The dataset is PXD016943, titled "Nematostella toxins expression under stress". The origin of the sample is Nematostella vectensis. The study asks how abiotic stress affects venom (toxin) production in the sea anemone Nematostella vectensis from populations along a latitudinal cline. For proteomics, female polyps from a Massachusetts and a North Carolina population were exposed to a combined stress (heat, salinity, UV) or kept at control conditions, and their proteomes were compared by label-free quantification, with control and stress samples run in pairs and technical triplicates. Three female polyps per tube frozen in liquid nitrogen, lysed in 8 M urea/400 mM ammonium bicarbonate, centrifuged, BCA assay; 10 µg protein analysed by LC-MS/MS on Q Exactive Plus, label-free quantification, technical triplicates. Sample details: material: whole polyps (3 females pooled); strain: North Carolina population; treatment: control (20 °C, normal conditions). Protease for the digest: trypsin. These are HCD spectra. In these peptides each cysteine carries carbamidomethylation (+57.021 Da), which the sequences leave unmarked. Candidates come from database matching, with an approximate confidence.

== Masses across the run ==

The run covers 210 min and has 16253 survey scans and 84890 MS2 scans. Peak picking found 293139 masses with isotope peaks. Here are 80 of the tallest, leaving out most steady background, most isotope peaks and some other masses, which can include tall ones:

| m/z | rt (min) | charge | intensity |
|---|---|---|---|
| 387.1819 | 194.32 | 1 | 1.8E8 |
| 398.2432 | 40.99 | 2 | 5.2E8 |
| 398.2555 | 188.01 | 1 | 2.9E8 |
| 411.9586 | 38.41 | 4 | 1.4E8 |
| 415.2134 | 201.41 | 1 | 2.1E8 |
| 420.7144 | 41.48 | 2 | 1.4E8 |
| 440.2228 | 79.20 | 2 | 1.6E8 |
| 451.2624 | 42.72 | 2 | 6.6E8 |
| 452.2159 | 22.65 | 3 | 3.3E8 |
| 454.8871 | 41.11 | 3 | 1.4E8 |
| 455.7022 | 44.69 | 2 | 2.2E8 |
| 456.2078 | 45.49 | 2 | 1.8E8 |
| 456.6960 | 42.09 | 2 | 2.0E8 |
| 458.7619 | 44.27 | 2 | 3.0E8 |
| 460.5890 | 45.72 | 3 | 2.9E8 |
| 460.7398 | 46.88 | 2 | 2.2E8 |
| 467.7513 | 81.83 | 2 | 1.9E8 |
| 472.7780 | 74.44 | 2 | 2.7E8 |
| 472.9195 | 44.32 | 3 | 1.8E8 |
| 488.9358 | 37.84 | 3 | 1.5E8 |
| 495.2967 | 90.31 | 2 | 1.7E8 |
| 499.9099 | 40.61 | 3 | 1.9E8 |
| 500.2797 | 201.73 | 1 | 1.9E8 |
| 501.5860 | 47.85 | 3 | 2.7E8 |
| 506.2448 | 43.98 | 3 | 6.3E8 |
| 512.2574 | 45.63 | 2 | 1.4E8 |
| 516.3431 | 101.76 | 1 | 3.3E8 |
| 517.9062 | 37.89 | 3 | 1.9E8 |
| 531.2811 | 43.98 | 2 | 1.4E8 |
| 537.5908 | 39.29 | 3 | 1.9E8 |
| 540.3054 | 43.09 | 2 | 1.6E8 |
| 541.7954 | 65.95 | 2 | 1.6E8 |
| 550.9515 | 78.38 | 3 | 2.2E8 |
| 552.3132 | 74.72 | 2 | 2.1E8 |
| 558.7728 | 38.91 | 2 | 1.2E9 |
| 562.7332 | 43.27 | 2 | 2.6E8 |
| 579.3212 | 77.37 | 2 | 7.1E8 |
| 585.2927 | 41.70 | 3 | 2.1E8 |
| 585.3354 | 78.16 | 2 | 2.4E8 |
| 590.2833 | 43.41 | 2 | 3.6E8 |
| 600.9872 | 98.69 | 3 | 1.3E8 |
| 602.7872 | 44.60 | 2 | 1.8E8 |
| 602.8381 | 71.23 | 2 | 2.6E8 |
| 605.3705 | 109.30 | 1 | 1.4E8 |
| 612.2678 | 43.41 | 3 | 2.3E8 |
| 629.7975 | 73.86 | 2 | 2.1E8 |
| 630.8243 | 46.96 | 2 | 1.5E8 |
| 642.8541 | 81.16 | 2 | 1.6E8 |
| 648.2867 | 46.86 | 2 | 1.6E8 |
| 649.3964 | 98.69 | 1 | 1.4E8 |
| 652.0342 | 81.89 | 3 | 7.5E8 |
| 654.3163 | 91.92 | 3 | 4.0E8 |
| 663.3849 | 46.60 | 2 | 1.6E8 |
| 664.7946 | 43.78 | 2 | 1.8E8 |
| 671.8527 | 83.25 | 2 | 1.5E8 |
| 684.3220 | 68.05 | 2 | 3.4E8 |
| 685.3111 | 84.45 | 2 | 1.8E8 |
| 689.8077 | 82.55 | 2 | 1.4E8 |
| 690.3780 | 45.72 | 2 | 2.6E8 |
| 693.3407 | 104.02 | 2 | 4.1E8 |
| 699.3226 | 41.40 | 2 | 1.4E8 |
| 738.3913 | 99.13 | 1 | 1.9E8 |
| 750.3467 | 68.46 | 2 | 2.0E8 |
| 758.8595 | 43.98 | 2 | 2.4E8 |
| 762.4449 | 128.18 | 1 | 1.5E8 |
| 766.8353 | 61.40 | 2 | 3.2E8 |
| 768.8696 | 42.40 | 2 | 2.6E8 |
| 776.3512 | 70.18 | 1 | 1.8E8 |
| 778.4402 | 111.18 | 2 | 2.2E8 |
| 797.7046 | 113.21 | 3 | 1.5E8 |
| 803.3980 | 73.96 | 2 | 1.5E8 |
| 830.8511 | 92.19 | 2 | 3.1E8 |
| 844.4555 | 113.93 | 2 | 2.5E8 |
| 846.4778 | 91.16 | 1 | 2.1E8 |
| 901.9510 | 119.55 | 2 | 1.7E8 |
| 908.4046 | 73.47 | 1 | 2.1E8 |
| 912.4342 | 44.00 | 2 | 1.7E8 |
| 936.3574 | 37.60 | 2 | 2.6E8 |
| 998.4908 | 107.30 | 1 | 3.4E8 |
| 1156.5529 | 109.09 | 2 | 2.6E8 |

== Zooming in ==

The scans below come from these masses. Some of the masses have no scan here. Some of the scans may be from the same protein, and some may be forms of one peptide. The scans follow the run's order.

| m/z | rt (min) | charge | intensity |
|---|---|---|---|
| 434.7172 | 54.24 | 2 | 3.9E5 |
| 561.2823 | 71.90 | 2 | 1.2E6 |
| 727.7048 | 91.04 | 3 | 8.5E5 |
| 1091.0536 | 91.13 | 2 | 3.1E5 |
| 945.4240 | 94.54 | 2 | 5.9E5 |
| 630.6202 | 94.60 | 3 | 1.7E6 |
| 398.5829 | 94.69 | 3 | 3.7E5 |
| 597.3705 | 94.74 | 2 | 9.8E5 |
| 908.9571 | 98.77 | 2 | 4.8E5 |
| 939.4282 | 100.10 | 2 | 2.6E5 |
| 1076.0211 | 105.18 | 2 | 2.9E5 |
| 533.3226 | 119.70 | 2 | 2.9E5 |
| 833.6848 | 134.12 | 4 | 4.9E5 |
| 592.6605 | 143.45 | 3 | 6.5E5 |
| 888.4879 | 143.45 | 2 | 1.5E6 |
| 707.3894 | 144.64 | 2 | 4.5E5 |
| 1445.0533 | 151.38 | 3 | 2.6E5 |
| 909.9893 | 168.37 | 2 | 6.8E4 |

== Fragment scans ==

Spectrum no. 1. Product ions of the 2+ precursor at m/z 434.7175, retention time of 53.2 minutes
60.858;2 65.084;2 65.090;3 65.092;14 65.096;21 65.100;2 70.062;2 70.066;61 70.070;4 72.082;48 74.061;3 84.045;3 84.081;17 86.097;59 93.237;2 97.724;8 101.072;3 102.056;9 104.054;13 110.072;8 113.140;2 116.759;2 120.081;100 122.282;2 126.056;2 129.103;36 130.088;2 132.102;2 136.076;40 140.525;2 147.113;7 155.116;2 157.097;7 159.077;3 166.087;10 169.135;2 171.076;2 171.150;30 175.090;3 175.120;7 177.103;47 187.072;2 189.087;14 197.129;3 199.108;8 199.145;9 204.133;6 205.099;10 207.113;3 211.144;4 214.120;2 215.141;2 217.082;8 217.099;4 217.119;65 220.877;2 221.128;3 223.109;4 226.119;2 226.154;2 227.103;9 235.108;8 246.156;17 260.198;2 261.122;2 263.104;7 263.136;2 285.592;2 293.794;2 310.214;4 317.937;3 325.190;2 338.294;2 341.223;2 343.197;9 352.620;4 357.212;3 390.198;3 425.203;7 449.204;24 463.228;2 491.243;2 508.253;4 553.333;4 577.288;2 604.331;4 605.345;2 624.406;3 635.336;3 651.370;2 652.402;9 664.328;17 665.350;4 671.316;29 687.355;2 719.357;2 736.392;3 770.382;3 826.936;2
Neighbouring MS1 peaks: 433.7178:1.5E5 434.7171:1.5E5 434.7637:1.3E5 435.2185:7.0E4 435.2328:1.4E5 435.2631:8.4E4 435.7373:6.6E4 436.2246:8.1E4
Candidates:
* GFSKPEGF (35%)
From: Tudor domain-containing protein (NEMVEDRAFT_v1g246510, A7SP53), if the peptide is right
Assigned peaks: 70.07 (immonium P), 84.05 (immonium E-H2O), 84.08 (immonium K-NH3), 102.06 (immonium E), 120.08 (immonium F), 166.09 (y1+), 177.10 (a2+), 205.10 (b2+), 223.11 (y2+), 449.20 (y4+), 577.29 (y5+), 664.33 (y6+)

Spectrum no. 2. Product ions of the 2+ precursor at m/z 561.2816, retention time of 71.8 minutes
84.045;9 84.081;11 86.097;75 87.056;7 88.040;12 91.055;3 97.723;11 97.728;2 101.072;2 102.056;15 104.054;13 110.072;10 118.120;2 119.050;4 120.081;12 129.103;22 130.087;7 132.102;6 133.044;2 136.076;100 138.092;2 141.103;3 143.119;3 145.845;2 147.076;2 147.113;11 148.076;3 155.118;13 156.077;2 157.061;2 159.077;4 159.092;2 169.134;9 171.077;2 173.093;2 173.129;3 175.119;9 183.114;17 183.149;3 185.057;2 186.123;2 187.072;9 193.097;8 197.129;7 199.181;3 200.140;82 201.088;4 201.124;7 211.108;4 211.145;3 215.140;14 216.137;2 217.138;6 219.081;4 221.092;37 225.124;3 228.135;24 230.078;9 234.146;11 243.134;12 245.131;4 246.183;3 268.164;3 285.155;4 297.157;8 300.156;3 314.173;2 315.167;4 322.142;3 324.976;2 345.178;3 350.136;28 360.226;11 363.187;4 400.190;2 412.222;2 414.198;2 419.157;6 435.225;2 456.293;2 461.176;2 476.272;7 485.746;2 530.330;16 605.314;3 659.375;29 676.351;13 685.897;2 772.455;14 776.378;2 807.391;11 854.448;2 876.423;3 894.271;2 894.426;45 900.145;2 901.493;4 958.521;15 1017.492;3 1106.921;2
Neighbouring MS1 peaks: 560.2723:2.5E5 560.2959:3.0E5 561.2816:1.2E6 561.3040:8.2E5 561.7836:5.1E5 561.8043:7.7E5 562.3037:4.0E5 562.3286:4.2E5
Candidates:
* NLSMAELESK (99%)
From: Tudor domain-containing protein (NEMVEDRAFT_v1g246510, A7SP53)
Assigned peaks: 84.05 (immonium E-H2O), 84.08 (immonium K-NH3), 86.10 (immonium L/I), 87.06 (a1+), 102.06 (immonium E), 104.05 (immonium M), 129.10 (y1-H2O+), 130.09 (y1-NH3+), 147.11 (y1+), 200.14 (a2+), 211.11 (b2-NH3+), 216.14 (y2-H2O+), 228.14 (b2+), 234.15 (y2+), 297.16 (b3-H2O+), 314.17 (internal-AEL), 315.17 (b3+), 345.18 (y3-H2O+), 363.19 (y3+), 419.16 (internal-SMAE), 476.27 (y4+), 605.31 (y5+), 676.35 (y6+), 807.39 (y7+), 894.43 (y8+)

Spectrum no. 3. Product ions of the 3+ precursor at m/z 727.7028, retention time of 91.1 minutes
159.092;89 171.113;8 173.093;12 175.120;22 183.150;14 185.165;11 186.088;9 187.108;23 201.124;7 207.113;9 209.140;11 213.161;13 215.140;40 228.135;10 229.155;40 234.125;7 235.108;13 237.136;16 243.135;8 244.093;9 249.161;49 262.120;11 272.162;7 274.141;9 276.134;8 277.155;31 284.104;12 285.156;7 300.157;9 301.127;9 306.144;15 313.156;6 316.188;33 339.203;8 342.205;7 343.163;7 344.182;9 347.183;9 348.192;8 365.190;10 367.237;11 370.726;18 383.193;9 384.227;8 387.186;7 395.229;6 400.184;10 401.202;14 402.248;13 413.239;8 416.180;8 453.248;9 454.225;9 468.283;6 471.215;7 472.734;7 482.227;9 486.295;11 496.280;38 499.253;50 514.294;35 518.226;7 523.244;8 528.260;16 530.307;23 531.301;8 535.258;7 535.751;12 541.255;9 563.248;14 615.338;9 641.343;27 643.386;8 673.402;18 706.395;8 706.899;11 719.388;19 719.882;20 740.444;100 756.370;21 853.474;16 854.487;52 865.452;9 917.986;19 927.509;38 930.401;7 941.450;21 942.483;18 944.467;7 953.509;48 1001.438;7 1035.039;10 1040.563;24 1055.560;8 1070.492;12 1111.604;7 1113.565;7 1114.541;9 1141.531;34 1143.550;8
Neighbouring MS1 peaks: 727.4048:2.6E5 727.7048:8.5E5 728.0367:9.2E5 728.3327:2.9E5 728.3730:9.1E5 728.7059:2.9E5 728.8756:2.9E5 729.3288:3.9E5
Candidates:
* HVQYIDGQEAWNPIQQVR (99%)
From: Tudor domain-containing protein (NEMVEDRAFT_v1g246510, A7SP53)
Assigned peaks: 159.09 (immonium W), 175.12 (y1+), 209.14 (a2+), 237.14 (b2+), 339.20 (internal-PIQ), 347.18 (b3-H2O+), 365.19 (b3+), 370.73 (y6++), 402.25 (y3+), 453.25 (internal-NPIQ), 528.26 (b4+), 530.31 (y4+), 535.75 (b9++), 641.34 (b5+), 643.39 (y5+), 740.44 (y6+), 756.37 (b6+), 854.49 (y7+), 941.45 (b8+), 1040.56 (y8+), 1070.49 (b9+), 1111.60 (y9+), 1141.53 (b10+)

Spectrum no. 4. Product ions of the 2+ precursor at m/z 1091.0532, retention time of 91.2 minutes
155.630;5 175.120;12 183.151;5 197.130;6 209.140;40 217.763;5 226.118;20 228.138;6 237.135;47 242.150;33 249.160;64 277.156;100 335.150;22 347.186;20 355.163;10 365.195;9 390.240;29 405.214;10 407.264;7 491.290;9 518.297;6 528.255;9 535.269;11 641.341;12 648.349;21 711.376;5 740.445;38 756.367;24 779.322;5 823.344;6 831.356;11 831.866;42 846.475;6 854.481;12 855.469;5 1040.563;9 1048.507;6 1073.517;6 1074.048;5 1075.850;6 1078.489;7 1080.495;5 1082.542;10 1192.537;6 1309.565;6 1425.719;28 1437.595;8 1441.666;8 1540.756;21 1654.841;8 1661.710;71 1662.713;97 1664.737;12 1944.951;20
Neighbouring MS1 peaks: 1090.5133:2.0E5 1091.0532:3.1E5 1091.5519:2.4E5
The same neutral mass as scan 3, in a different charge state and at about the same time. Recurring here: that scan's b3+, b4+, b5+, b6+, y1+, y6+, y7+ and y8+.
Candidates:
* HVQYIDGQEAWNPIQQVR (99%)
From: Tudor domain-containing protein (NEMVEDRAFT_v1g246510, A7SP53)
Assigned peaks: 175.12 (y1+), 209.14 (a2+), 237.14 (b2+), 347.19 (b3-H2O+), 365.20 (b3+), 405.21 (internal-QYI), 528.26 (b4+), 641.34 (b5+), 740.45 (y6+), 756.37 (b6+), 854.48 (y7+), 1040.56 (y8+), 1082.54 (precursor-NH3++), 1425.72 (y12+), 1441.67 (b12+), 1540.76 (y13+), 1944.95 (y16+)

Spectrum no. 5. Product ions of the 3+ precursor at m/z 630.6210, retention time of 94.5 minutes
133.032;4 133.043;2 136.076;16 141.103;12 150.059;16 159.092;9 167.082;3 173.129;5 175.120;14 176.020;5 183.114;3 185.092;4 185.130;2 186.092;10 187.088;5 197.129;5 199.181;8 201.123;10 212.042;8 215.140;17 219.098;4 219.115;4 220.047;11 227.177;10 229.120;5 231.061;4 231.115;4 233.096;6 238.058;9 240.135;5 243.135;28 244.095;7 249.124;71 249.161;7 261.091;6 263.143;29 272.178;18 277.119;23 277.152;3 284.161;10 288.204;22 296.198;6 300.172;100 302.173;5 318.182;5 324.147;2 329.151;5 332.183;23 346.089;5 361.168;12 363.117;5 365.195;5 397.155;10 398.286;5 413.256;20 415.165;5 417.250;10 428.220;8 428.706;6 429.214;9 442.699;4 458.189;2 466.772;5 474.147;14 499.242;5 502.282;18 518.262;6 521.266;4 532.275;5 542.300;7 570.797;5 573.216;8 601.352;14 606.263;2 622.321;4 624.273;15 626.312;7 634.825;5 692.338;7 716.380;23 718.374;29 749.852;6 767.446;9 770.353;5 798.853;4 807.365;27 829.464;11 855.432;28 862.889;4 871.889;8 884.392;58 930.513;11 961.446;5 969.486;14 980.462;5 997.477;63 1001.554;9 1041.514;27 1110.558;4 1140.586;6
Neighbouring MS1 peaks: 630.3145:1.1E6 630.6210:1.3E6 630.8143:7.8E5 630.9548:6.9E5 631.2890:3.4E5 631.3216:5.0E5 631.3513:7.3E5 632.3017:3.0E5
Candidates:
* FEDDDQVWHSVDEIR (99%)
From: Tudor domain-containing protein (NEMVEDRAFT_v1g246510, A7SP53)
Assigned peaks: 159.09 (immonium W), 175.12 (y1+), 249.12 (a2+), 277.12 (b2+), 288.20 (y2+), 346.09 (internal-DDD), 417.25 (y3+), 428.22 (y7++), 458.19 (internal-DDQV), 474.15 (internal-DDDQ), 521.27 (y8++), 532.28 (y4+), 570.80 (y9++), 626.31 (y10-NH3++), 634.83 (y10++), 692.34 (y11++), 718.37 (y6+), 749.85 (y12++), 798.85 (y13-NH3++), 807.37 (y13++), 855.43 (y7+), 862.89 (y14-H2O++), 871.89 (y14++), 1041.51 (y8+), 1140.59 (y9+)

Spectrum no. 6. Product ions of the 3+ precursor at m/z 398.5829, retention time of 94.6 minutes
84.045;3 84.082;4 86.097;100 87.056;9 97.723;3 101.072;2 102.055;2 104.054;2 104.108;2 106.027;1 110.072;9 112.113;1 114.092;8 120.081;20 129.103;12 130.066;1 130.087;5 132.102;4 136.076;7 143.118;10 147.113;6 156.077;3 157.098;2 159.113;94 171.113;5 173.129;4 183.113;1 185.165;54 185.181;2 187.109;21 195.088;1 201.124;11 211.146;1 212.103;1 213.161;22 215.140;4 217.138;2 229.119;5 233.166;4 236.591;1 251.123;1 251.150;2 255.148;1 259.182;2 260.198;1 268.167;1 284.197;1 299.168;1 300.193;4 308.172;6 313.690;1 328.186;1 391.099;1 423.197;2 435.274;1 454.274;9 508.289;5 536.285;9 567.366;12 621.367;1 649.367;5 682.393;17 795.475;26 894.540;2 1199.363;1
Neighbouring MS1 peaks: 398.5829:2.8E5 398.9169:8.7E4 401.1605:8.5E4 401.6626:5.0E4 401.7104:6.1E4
Candidates:
* SVLVLDLGHLK (99%)
From: Tudor domain-containing protein (NEMVEDRAFT_v1g246510, A7SP53)
Assigned peaks: 84.08 (immonium K-NH3), 86.10 (immonium L/I), 110.07 (immonium H), 129.10 (y1-H2O+), 130.09 (y1-NH3+), 143.12 (internal-LG-CO), 147.11 (y1+), 159.11 (a2+), 171.11 (internal-LG), 185.17 (internal-VL-CO), 187.11 (b2+), 195.09 (internal-GH), 201.12 (internal-LD-CO), 213.16 (internal-VL), 229.12 (internal-LD), 251.15 (internal-HL), 260.20 (y2+), 300.19 (b3+), 308.17 (internal-LGH), 328.19 (internal-VLD), 423.20 (internal-DLGH), 454.27 (y4+), 567.37 (y5+), 682.39 (y6+), 795.48 (y7+), 894.54 (y8+)

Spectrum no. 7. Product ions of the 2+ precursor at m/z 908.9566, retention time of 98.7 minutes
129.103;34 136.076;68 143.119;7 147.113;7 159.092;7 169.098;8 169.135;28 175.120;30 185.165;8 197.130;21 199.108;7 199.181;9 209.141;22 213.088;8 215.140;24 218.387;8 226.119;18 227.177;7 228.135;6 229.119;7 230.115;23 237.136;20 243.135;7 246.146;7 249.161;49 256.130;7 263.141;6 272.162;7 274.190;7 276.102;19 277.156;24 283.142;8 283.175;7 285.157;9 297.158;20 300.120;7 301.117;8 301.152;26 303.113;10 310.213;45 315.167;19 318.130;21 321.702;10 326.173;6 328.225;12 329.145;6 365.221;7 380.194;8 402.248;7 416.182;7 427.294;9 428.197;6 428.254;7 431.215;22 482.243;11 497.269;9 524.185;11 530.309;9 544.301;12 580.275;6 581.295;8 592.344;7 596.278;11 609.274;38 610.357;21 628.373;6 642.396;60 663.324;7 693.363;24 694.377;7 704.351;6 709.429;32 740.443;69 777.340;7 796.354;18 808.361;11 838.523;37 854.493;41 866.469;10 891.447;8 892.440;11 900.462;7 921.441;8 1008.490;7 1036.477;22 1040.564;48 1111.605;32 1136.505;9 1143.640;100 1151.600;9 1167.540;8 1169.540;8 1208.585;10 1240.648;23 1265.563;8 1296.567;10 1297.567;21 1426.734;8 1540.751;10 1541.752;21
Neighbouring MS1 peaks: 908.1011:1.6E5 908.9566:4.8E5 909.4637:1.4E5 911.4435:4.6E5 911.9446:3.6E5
Relative to scan 3, the neutral mass is about 364.19 Da lighter. Shared peaks include scan 3's y1+, y3+, y4+, y6+, y7+, y8+ and y9+. Shifted by that mass: that scan's b5+ to 277.16 (b2+ here), b10+ to 777.34 (b7+ here).
Candidates:
* YIDGQEAWNPIQQVR (99%)
From: Tudor domain-containing protein (NEMVEDRAFT_v1g246510, A7SP53)
Assigned peaks: 136.08 (immonium Y), 159.09 (immonium W), 175.12 (y1+), 249.16 (a2+), 274.19 (y2+), 277.16 (b2+), 301.12 (internal-DGQ), 329.15 (internal-QEA), 402.25 (y3+), 530.31 (y4+), 704.35 (y12-H2O++), 740.44 (y6+), 777.34 (b7+), 854.49 (y7+), 1040.56 (y8+), 1111.61 (y9+), 1240.65 (y10+), 1540.75 (y13+)

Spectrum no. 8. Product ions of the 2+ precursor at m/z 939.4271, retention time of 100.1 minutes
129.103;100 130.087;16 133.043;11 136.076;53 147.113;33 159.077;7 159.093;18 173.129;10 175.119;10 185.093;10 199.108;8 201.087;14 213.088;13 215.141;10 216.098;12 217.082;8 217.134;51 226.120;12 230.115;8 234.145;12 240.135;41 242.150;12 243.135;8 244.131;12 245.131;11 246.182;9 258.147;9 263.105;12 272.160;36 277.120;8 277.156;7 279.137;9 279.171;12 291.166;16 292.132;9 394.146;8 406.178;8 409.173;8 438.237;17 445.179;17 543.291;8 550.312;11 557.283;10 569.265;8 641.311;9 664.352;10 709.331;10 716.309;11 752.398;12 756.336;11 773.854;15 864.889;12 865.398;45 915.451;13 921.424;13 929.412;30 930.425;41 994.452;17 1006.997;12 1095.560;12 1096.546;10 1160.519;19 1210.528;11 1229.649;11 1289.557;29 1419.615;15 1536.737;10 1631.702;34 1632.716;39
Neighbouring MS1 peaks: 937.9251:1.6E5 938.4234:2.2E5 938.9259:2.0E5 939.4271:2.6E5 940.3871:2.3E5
Candidates:
* EAEKEEGGMFSGWFGSK isolated at M+2 (99%)
From: Tudor domain-containing protein (NEMVEDRAFT_v1g246510, A7SP53)
Assigned peaks: 129.10 (y1-H2O+), 130.09 (y1-NH3+), 147.11 (y1+), 159.09 (immonium W), 201.09 (b2+), 234.15 (y2+), 291.17 (y3+), 292.13 (internal-FSG), 438.24 (y4+), 716.31 (b6+), 773.85 (y14++), 864.89 (y16-H2O++), 865.40 (y16-H2O++ M+1), 929.41 (precursor-H2O++), 1160.52 (y11+), 1289.56 (y12+)

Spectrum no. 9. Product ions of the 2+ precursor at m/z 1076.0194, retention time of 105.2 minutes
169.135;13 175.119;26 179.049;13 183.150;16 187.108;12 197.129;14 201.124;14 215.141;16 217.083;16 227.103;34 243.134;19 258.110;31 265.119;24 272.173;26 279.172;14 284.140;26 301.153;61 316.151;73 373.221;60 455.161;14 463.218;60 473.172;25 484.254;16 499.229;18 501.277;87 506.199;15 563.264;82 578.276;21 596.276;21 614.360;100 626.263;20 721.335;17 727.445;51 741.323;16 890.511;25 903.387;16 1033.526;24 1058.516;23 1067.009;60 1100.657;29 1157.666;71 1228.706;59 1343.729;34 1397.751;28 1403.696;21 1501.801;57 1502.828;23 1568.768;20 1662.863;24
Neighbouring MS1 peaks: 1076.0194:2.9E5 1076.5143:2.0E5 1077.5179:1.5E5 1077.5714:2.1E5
Candidates:
* QEMTCGTDAGPLYIIQTPR (99%)
From: Tudor domain-containing protein (NEMVEDRAFT_v1g246510, A7SP53)
Assigned peaks: 175.12 (y1+), 217.08 (internal-TD), 258.11 (b2+), 272.17 (y2+), 373.22 (y3+), 473.17 (b4-NH3+), 484.25 (y4-NH3+), 501.28 (y4+), 614.36 (y5+), 727.45 (y6+), 890.51 (y7+), 1067.01 (precursor-H2O++), 1100.66 (y9+), 1157.67 (y10+), 1228.71 (y11+), 1343.73 (y12+), 1501.80 (y14+)

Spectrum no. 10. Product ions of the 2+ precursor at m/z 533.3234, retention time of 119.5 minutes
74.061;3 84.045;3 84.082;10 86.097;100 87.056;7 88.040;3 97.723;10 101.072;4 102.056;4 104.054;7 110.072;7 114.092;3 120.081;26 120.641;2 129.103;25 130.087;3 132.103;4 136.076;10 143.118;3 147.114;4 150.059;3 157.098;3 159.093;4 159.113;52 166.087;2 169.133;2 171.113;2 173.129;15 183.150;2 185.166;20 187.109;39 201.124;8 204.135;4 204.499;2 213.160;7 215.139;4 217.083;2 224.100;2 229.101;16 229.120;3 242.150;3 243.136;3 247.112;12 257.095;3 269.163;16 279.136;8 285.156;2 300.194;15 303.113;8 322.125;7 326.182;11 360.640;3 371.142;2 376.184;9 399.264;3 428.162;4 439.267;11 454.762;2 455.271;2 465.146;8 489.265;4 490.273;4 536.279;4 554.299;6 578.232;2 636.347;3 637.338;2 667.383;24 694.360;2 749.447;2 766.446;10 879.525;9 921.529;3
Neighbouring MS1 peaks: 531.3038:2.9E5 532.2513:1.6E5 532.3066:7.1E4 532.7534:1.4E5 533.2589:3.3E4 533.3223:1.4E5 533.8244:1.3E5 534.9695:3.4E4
Relative to scan 6, the neutral mass is about 128.09 Da lighter. Shared peaks include that scan's b2+ and b3+. Shifted by that mass: that scan's y2+ to 132.10 (y1+ here), y4+ to 326.18 (y3+ here), y5+ to 439.27 (y4+ here), y6+ to 554.30 (y5+ here), y7+ to 667.38 (y6+ here).
Candidates:
* SVLVLDLGHL (99%)
From: Tudor domain-containing protein (NEMVEDRAFT_v1g246510, A7SP53)
Assigned peaks: 86.10 (immonium L/I), 88.04 (immonium D), 110.07 (immonium H), 114.09 (y1-H2O+), 132.10 (y1+), 143.12 (internal-LG-CO), 159.11 (a2+), 171.11 (internal-LG), 185.17 (internal-VL-CO), 187.11 (b2+), 201.12 (internal-LD-CO), 213.16 (internal-VL), 229.12 (internal-LD), 269.16 (y2+), 300.19 (b3+), 326.18 (y3+), 399.26 (b4+), 439.27 (y4+), 536.28 (y5-H2O+), 554.30 (y5+), 667.38 (y6+), 766.45 (y7+), 879.53 (y8+)

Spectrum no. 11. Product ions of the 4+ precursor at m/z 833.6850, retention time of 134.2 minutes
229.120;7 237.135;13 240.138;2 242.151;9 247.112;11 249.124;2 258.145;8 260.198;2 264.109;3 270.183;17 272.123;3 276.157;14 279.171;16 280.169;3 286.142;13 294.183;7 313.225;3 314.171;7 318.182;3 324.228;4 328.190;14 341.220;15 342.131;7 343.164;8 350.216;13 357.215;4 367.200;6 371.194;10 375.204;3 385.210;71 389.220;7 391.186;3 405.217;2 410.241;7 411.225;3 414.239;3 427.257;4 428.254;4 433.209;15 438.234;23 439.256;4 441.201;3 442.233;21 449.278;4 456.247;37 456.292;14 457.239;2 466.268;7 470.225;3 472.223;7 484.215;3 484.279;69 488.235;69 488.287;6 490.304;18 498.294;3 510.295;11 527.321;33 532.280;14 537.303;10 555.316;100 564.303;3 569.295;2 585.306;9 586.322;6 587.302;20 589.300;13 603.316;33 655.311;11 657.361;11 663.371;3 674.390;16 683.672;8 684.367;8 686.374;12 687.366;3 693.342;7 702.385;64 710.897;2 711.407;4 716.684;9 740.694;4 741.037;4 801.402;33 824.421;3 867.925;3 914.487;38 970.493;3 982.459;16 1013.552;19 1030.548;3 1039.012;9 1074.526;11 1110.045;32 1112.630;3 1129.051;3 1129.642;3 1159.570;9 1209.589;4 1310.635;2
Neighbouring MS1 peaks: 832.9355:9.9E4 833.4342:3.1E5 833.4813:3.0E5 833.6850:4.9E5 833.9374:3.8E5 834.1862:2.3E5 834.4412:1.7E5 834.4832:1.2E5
Candidates:
* VHLQFDDKDTIAHDVNDIAAVVIDVVPDEK isolated at M+1 (99%)
From: Tudor domain-containing protein (NEMVEDRAFT_v1g246510, A7SP53)
Assigned peaks: 237.14 (b2+), 242.15 (internal-AAV), 258.15 (y2-H2O+), 270.18 (internal-AVV), 276.16 (y2+), 314.17 (internal-DVV), 328.19 (internal-VID), 341.22 (internal-AAVV), 342.13 (internal-PDE), 343.16 (internal-NDI), 350.22 (b3+), 371.19 (internal-DIAA), 389.22 (internal-LQF), 391.19 (y3+), 411.23 (internal-DVVP), 427.26 (internal-VVID), 441.20 (internal-VPDE), 442.23 (internal-VNDI), 470.23 (y4-H2O+), 488.24 (y4+), 569.30 (y5-H2O+), 587.30 (y5+), 655.31 (b17+++), 686.37 (y6+), 716.68 (b19+++), 801.40 (y7+), 867.93 (b15++), 914.49 (y8+), 982.46 (b17++), 1013.55 (y9+), 1039.01 (b18++), 1074.53 (b19++), 1110.05 (b20++), 1112.63 (y10+), 1159.57 (b21++)

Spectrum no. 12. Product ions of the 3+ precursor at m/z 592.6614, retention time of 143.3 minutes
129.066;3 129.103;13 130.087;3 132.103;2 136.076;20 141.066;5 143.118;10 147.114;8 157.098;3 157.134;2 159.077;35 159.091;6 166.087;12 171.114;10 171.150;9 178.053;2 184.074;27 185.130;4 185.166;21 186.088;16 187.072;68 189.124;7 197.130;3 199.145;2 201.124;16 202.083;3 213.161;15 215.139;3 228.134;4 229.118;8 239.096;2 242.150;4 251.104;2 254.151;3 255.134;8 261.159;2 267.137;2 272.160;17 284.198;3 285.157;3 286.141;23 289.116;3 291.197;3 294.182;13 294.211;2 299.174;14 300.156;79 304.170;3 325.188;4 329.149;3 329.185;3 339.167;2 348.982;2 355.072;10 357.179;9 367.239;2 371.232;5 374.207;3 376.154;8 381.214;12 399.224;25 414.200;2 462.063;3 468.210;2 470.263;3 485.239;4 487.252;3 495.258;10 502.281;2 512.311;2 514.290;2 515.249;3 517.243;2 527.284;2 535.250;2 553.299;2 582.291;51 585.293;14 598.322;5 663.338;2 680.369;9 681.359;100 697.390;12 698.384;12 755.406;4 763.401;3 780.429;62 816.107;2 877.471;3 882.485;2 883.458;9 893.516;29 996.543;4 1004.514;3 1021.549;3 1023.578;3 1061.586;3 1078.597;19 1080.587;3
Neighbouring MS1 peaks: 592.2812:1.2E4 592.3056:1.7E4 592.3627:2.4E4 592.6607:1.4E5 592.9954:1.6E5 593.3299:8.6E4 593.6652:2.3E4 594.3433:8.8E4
Candidates:
* DALVADLGQLVVSNSFK (99%)
From: Tudor domain-containing protein (NEMVEDRAFT_v1g246510, A7SP53)
Assigned peaks: 129.10 (y1-H2O+), 130.09 (y1-NH3+), 143.12 (internal-VA-CO), 147.11 (y1+), 157.13 (internal-AL-CO), 159.08 (a2+), 171.11 (internal-VA), 171.15 (internal-VV-CO), 184.07 (internal-SN-H2O), 185.13 (internal-AL), 185.17 (internal-LV-CO), 186.09 (internal-GQ), 187.07 (b2+), 199.15 (internal-VV), 201.12 (internal-DL-CO), 202.08 (internal-SN), 213.16 (internal-LV), 229.12 (internal-DL), 242.15 (internal-QL), 272.16 (a3+), 284.20 (internal-ALV), 286.14 (internal-VAD), 289.12 (internal-SNS), 294.18 (y2+), 299.17 (internal-LGQ), 300.16 (b3+), 357.18 (internal-ADLG), 371.23 (a4+), 381.21 (y3+), 399.22 (b4+), 414.20 (internal-DLGQ), 470.26 (b5+), 495.26 (y4+), 502.28 (y9-H2O++), 582.29 (y5+), 585.29 (b6+), 680.37 (b7-H2O+), 681.36 (y6+), 698.38 (b7+), 755.41 (b8+), 763.40 (y7-NH3+), 780.43 (y7+), 883.46 (b9+), 893.52 (y8+), 996.54 (b10+), 1078.60 (y10+)

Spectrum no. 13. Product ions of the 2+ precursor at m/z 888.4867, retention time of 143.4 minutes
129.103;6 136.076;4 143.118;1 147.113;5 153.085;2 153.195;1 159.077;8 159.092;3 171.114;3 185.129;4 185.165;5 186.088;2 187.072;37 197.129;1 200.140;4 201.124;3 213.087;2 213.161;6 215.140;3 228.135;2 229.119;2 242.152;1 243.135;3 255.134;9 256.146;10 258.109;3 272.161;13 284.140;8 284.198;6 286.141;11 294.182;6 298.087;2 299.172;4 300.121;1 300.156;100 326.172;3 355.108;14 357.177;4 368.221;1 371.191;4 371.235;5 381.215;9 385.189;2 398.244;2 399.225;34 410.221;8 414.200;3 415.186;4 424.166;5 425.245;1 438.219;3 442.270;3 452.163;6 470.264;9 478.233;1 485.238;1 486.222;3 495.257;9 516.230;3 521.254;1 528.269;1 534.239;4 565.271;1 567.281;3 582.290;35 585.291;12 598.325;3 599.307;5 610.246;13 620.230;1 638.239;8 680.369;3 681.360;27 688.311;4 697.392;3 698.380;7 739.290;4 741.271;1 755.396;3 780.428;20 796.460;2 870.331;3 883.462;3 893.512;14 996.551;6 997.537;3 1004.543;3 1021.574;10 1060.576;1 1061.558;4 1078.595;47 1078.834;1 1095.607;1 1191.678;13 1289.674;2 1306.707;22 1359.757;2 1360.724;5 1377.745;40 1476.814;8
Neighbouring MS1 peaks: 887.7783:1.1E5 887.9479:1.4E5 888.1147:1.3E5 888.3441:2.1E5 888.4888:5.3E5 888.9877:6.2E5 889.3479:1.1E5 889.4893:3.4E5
The same neutral mass as scan 12, at another charge and at about the same time. The peaks in common include scan 12's y2+, y3+, y4+, y5+, y6+, y7+, y8+ and y10+.
Candidates:
* DALVADLGQLVVSNSFK (99%)
From: Tudor domain-containing protein (NEMVEDRAFT_v1g246510, A7SP53)
Assigned peaks: 129.10 (y1-H2O+), 143.12 (internal-VA-CO), 147.11 (y1+), 159.08 (a2+), 171.11 (internal-VA), 185.13 (internal-AL), 185.17 (internal-LV-CO), 186.09 (internal-GQ), 187.07 (b2+), 201.12 (internal-DL-CO), 213.16 (internal-LV), 229.12 (internal-DL), 242.15 (internal-QL), 272.16 (a3+), 284.20 (internal-ALV), 286.14 (internal-VAD), 294.18 (y2+), 299.17 (internal-LGQ), 300.16 (b3+), 357.18 (internal-ADLG), 381.22 (y3+), 398.24 (internal-GQLV), 399.23 (b4+), 414.20 (internal-DLGQ), 442.27 (a5+), 470.26 (b5+), 478.23 (y4-NH3+), 495.26 (y4+), 567.28 (b6-H2O+), 582.29 (y5+), 585.29 (b6+), 680.37 (b7-H2O+), 681.36 (y6+), 698.38 (b7+), 755.40 (b8+), 780.43 (y7+), 883.46 (b9+), 893.51 (y8+), 1004.54 (y9-NH3+), 1021.57 (y9+), 1060.58 (y10-H2O+), 1061.56 (y10-NH3+), 1078.60 (y10+), 1095.61 (b11+), 1191.68 (y11+), 1289.67 (y12-NH3+), 1306.71 (y12+), 1360.72 (y13-NH3+), 1377.75 (y13+), 1476.81 (y14+)

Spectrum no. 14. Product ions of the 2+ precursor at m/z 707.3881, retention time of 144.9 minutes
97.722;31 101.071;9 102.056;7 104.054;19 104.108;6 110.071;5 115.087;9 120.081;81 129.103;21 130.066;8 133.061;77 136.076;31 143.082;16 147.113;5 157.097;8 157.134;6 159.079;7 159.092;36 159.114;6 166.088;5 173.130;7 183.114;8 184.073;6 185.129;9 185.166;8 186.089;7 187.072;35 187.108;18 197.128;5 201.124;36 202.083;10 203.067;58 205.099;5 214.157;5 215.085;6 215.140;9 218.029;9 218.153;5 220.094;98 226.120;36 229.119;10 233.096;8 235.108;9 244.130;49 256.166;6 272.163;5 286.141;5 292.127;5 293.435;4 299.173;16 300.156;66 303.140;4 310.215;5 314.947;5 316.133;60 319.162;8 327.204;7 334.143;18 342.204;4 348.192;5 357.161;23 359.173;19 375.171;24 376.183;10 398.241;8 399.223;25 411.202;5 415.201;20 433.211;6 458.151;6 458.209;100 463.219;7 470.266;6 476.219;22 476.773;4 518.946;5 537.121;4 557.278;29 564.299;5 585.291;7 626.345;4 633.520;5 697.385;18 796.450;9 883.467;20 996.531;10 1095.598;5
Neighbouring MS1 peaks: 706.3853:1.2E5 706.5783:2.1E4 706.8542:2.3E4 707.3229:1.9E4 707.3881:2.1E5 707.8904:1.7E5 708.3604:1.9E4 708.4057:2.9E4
Compared with scan 13, this peptide measures about 362.20 Da lighter. Shared peaks include that scan's b2+, b3+, b4+, b5+, b6+ and b11+. Shifted by that mass: that scan's y4+ to 133.06 (y1+ here), y5+ to 220.09 (y2+ here), y6+ to 319.16 (y3+ here).
Candidates:
* DALVADLGQLVVSN (99%)
From: Tudor domain-containing protein (NEMVEDRAFT_v1g246510, A7SP53)
Assigned peaks: 101.07 (immonium Q), 133.06 (y1+), 159.08 (a2+), 187.07 (b2+), 202.08 (y2-H2O+), 203.07 (y2-NH3+), 220.09 (y2+), 272.16 (a3+), 286.14 (internal-VAD), 299.17 (internal-LGQ), 300.16 (b3+), 319.16 (y3+), 398.24 (internal-GQLV), 399.22 (b4+), 470.27 (b5+), 585.29 (b6+), 996.53 (b10+), 1095.60 (b11+)

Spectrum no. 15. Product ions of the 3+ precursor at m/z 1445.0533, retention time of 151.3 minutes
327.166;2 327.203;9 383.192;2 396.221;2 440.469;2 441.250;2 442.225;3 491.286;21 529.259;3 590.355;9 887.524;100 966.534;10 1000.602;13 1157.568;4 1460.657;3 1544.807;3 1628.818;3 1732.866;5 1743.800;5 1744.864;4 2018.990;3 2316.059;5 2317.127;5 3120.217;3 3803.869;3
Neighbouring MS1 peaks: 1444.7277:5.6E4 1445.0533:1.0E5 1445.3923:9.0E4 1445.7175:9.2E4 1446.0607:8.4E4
Candidates:
* YEDTVTHPDAPFSLGITLENLSAQSTDENWIPSIVGTSVK isolated at M+1 (55%)
From: Tudor domain-containing protein (NEMVEDRAFT_v1g246510, A7SP53), if the peptide is right
Assigned peaks: 491.29 (y5+), 590.36 (y6+), 887.52 (y9+), 1000.60 (y10+), 1157.57 (b21++), 1460.66 (b13+), 1544.81 (y14+), 1628.82 (y15-NH3+), 1732.87 (y16+), 1743.80 (b16+), 2018.99 (y19+)

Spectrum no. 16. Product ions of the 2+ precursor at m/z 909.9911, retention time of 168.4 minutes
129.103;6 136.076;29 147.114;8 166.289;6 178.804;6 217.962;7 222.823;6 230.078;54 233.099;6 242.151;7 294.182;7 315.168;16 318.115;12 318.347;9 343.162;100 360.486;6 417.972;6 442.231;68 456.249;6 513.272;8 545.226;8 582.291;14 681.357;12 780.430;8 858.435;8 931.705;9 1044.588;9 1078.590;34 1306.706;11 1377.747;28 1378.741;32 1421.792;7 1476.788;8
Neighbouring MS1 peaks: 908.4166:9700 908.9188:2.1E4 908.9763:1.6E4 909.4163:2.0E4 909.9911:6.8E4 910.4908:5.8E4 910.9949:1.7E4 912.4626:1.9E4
Against scan 12, this peptide measures about 43.01 Da heavier. Recurring here: that scan's y1+, y2+, y5+, y6+, y7+ and y10+. Shifted by that mass: scan 12's b2+ to 230.08, b3+ to 343.16, b4+ to 442.23, b5+ to 513.27.
Candidates:
* (carb)-DALVADLGQLVVSNSFK (90%)
From: Tudor domain-containing protein (NEMVEDRAFT_v1g246510, A7SP53)
Assigned peaks: 129.10 (y1-H2O+), 147.11 (y1+), 230.08 (b2+), 242.15 (internal-QL), 294.18 (y2+), 315.17 (a3+), 343.16 (b3+), 442.23 (b4+), 513.27 (b5+), 582.29 (y5+), 681.36 (y6+), 780.43 (y7+), 1078.59 (y10+), 1306.71 (y12+), 1377.75 (y13+), 1378.74 (y13+ M+1)

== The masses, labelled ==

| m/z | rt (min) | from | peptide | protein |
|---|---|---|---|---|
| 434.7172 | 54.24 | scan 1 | GFSKPEGF (only a guess) | Tudor domain-containing protein (A7SP53), if the peptide is right |
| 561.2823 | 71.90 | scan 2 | NLSMAELESK | Tudor domain-containing protein (A7SP53) |
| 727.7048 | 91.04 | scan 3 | HVQYIDGQEAWNPIQQVR | Tudor domain-containing protein (A7SP53) |
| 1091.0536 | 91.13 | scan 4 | HVQYIDGQEAWNPIQQVR | Tudor domain-containing protein (A7SP53) |
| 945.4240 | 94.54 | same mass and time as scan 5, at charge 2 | FEDDDQVWHSVDEIR | Tudor domain-containing protein (A7SP53) |
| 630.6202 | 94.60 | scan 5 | FEDDDQVWHSVDEIR | Tudor domain-containing protein (A7SP53) |
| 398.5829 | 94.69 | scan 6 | SVLVLDLGHLK | Tudor domain-containing protein (A7SP53) |
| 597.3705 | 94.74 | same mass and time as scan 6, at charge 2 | SVLVLDLGHLK | Tudor domain-containing protein (A7SP53) |
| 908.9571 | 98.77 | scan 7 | YIDGQEAWNPIQQVR | Tudor domain-containing protein (A7SP53) |
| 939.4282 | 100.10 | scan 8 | EAEKEEGGMFSGWFGSK isolated at M+2 | Tudor domain-containing protein (A7SP53) |
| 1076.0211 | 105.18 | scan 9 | QEMTCGTDAGPLYIIQTPR | Tudor domain-containing protein (A7SP53) |
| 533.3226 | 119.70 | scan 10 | SVLVLDLGHL | Tudor domain-containing protein (A7SP53) |
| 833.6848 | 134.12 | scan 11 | VHLQFDDKDTIAHDVNDIAAVVIDVVPDEK isolated at M+1 | Tudor domain-containing protein (A7SP53) |
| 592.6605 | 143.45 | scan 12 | DALVADLGQLVVSNSFK | Tudor domain-containing protein (A7SP53) |
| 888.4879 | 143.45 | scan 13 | DALVADLGQLVVSNSFK | Tudor domain-containing protein (A7SP53) |
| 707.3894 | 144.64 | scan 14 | DALVADLGQLVVSN | Tudor domain-containing protein (A7SP53) |
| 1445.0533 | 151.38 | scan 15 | YEDTVTHPDAPFSLGITLENLSAQSTDENWIPSIVGTSVK isolated at M+1 (uncertain) | Tudor domain-containing protein (A7SP53), if the peptide is right |
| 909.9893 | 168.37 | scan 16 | (carb)-DALVADLGQLVVSNSFK | Tudor domain-containing protein (A7SP53) |

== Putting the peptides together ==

- Scans 2, 3, 4, 5, 6, 7, 8, 9, 10, 11, 12, 13, 14 and 16: 11 peptides of Tudor domain-containing protein (NEMVEDRAFT_v1g246510, A7SP53). These scans cover residues 428-444, 723-733, 748-757, 1003-1021, 1219-1235, 1720-1749, 1783-1800 and 1910-1924 of its 3755 residues. Scans 1 and 15 may belong here too.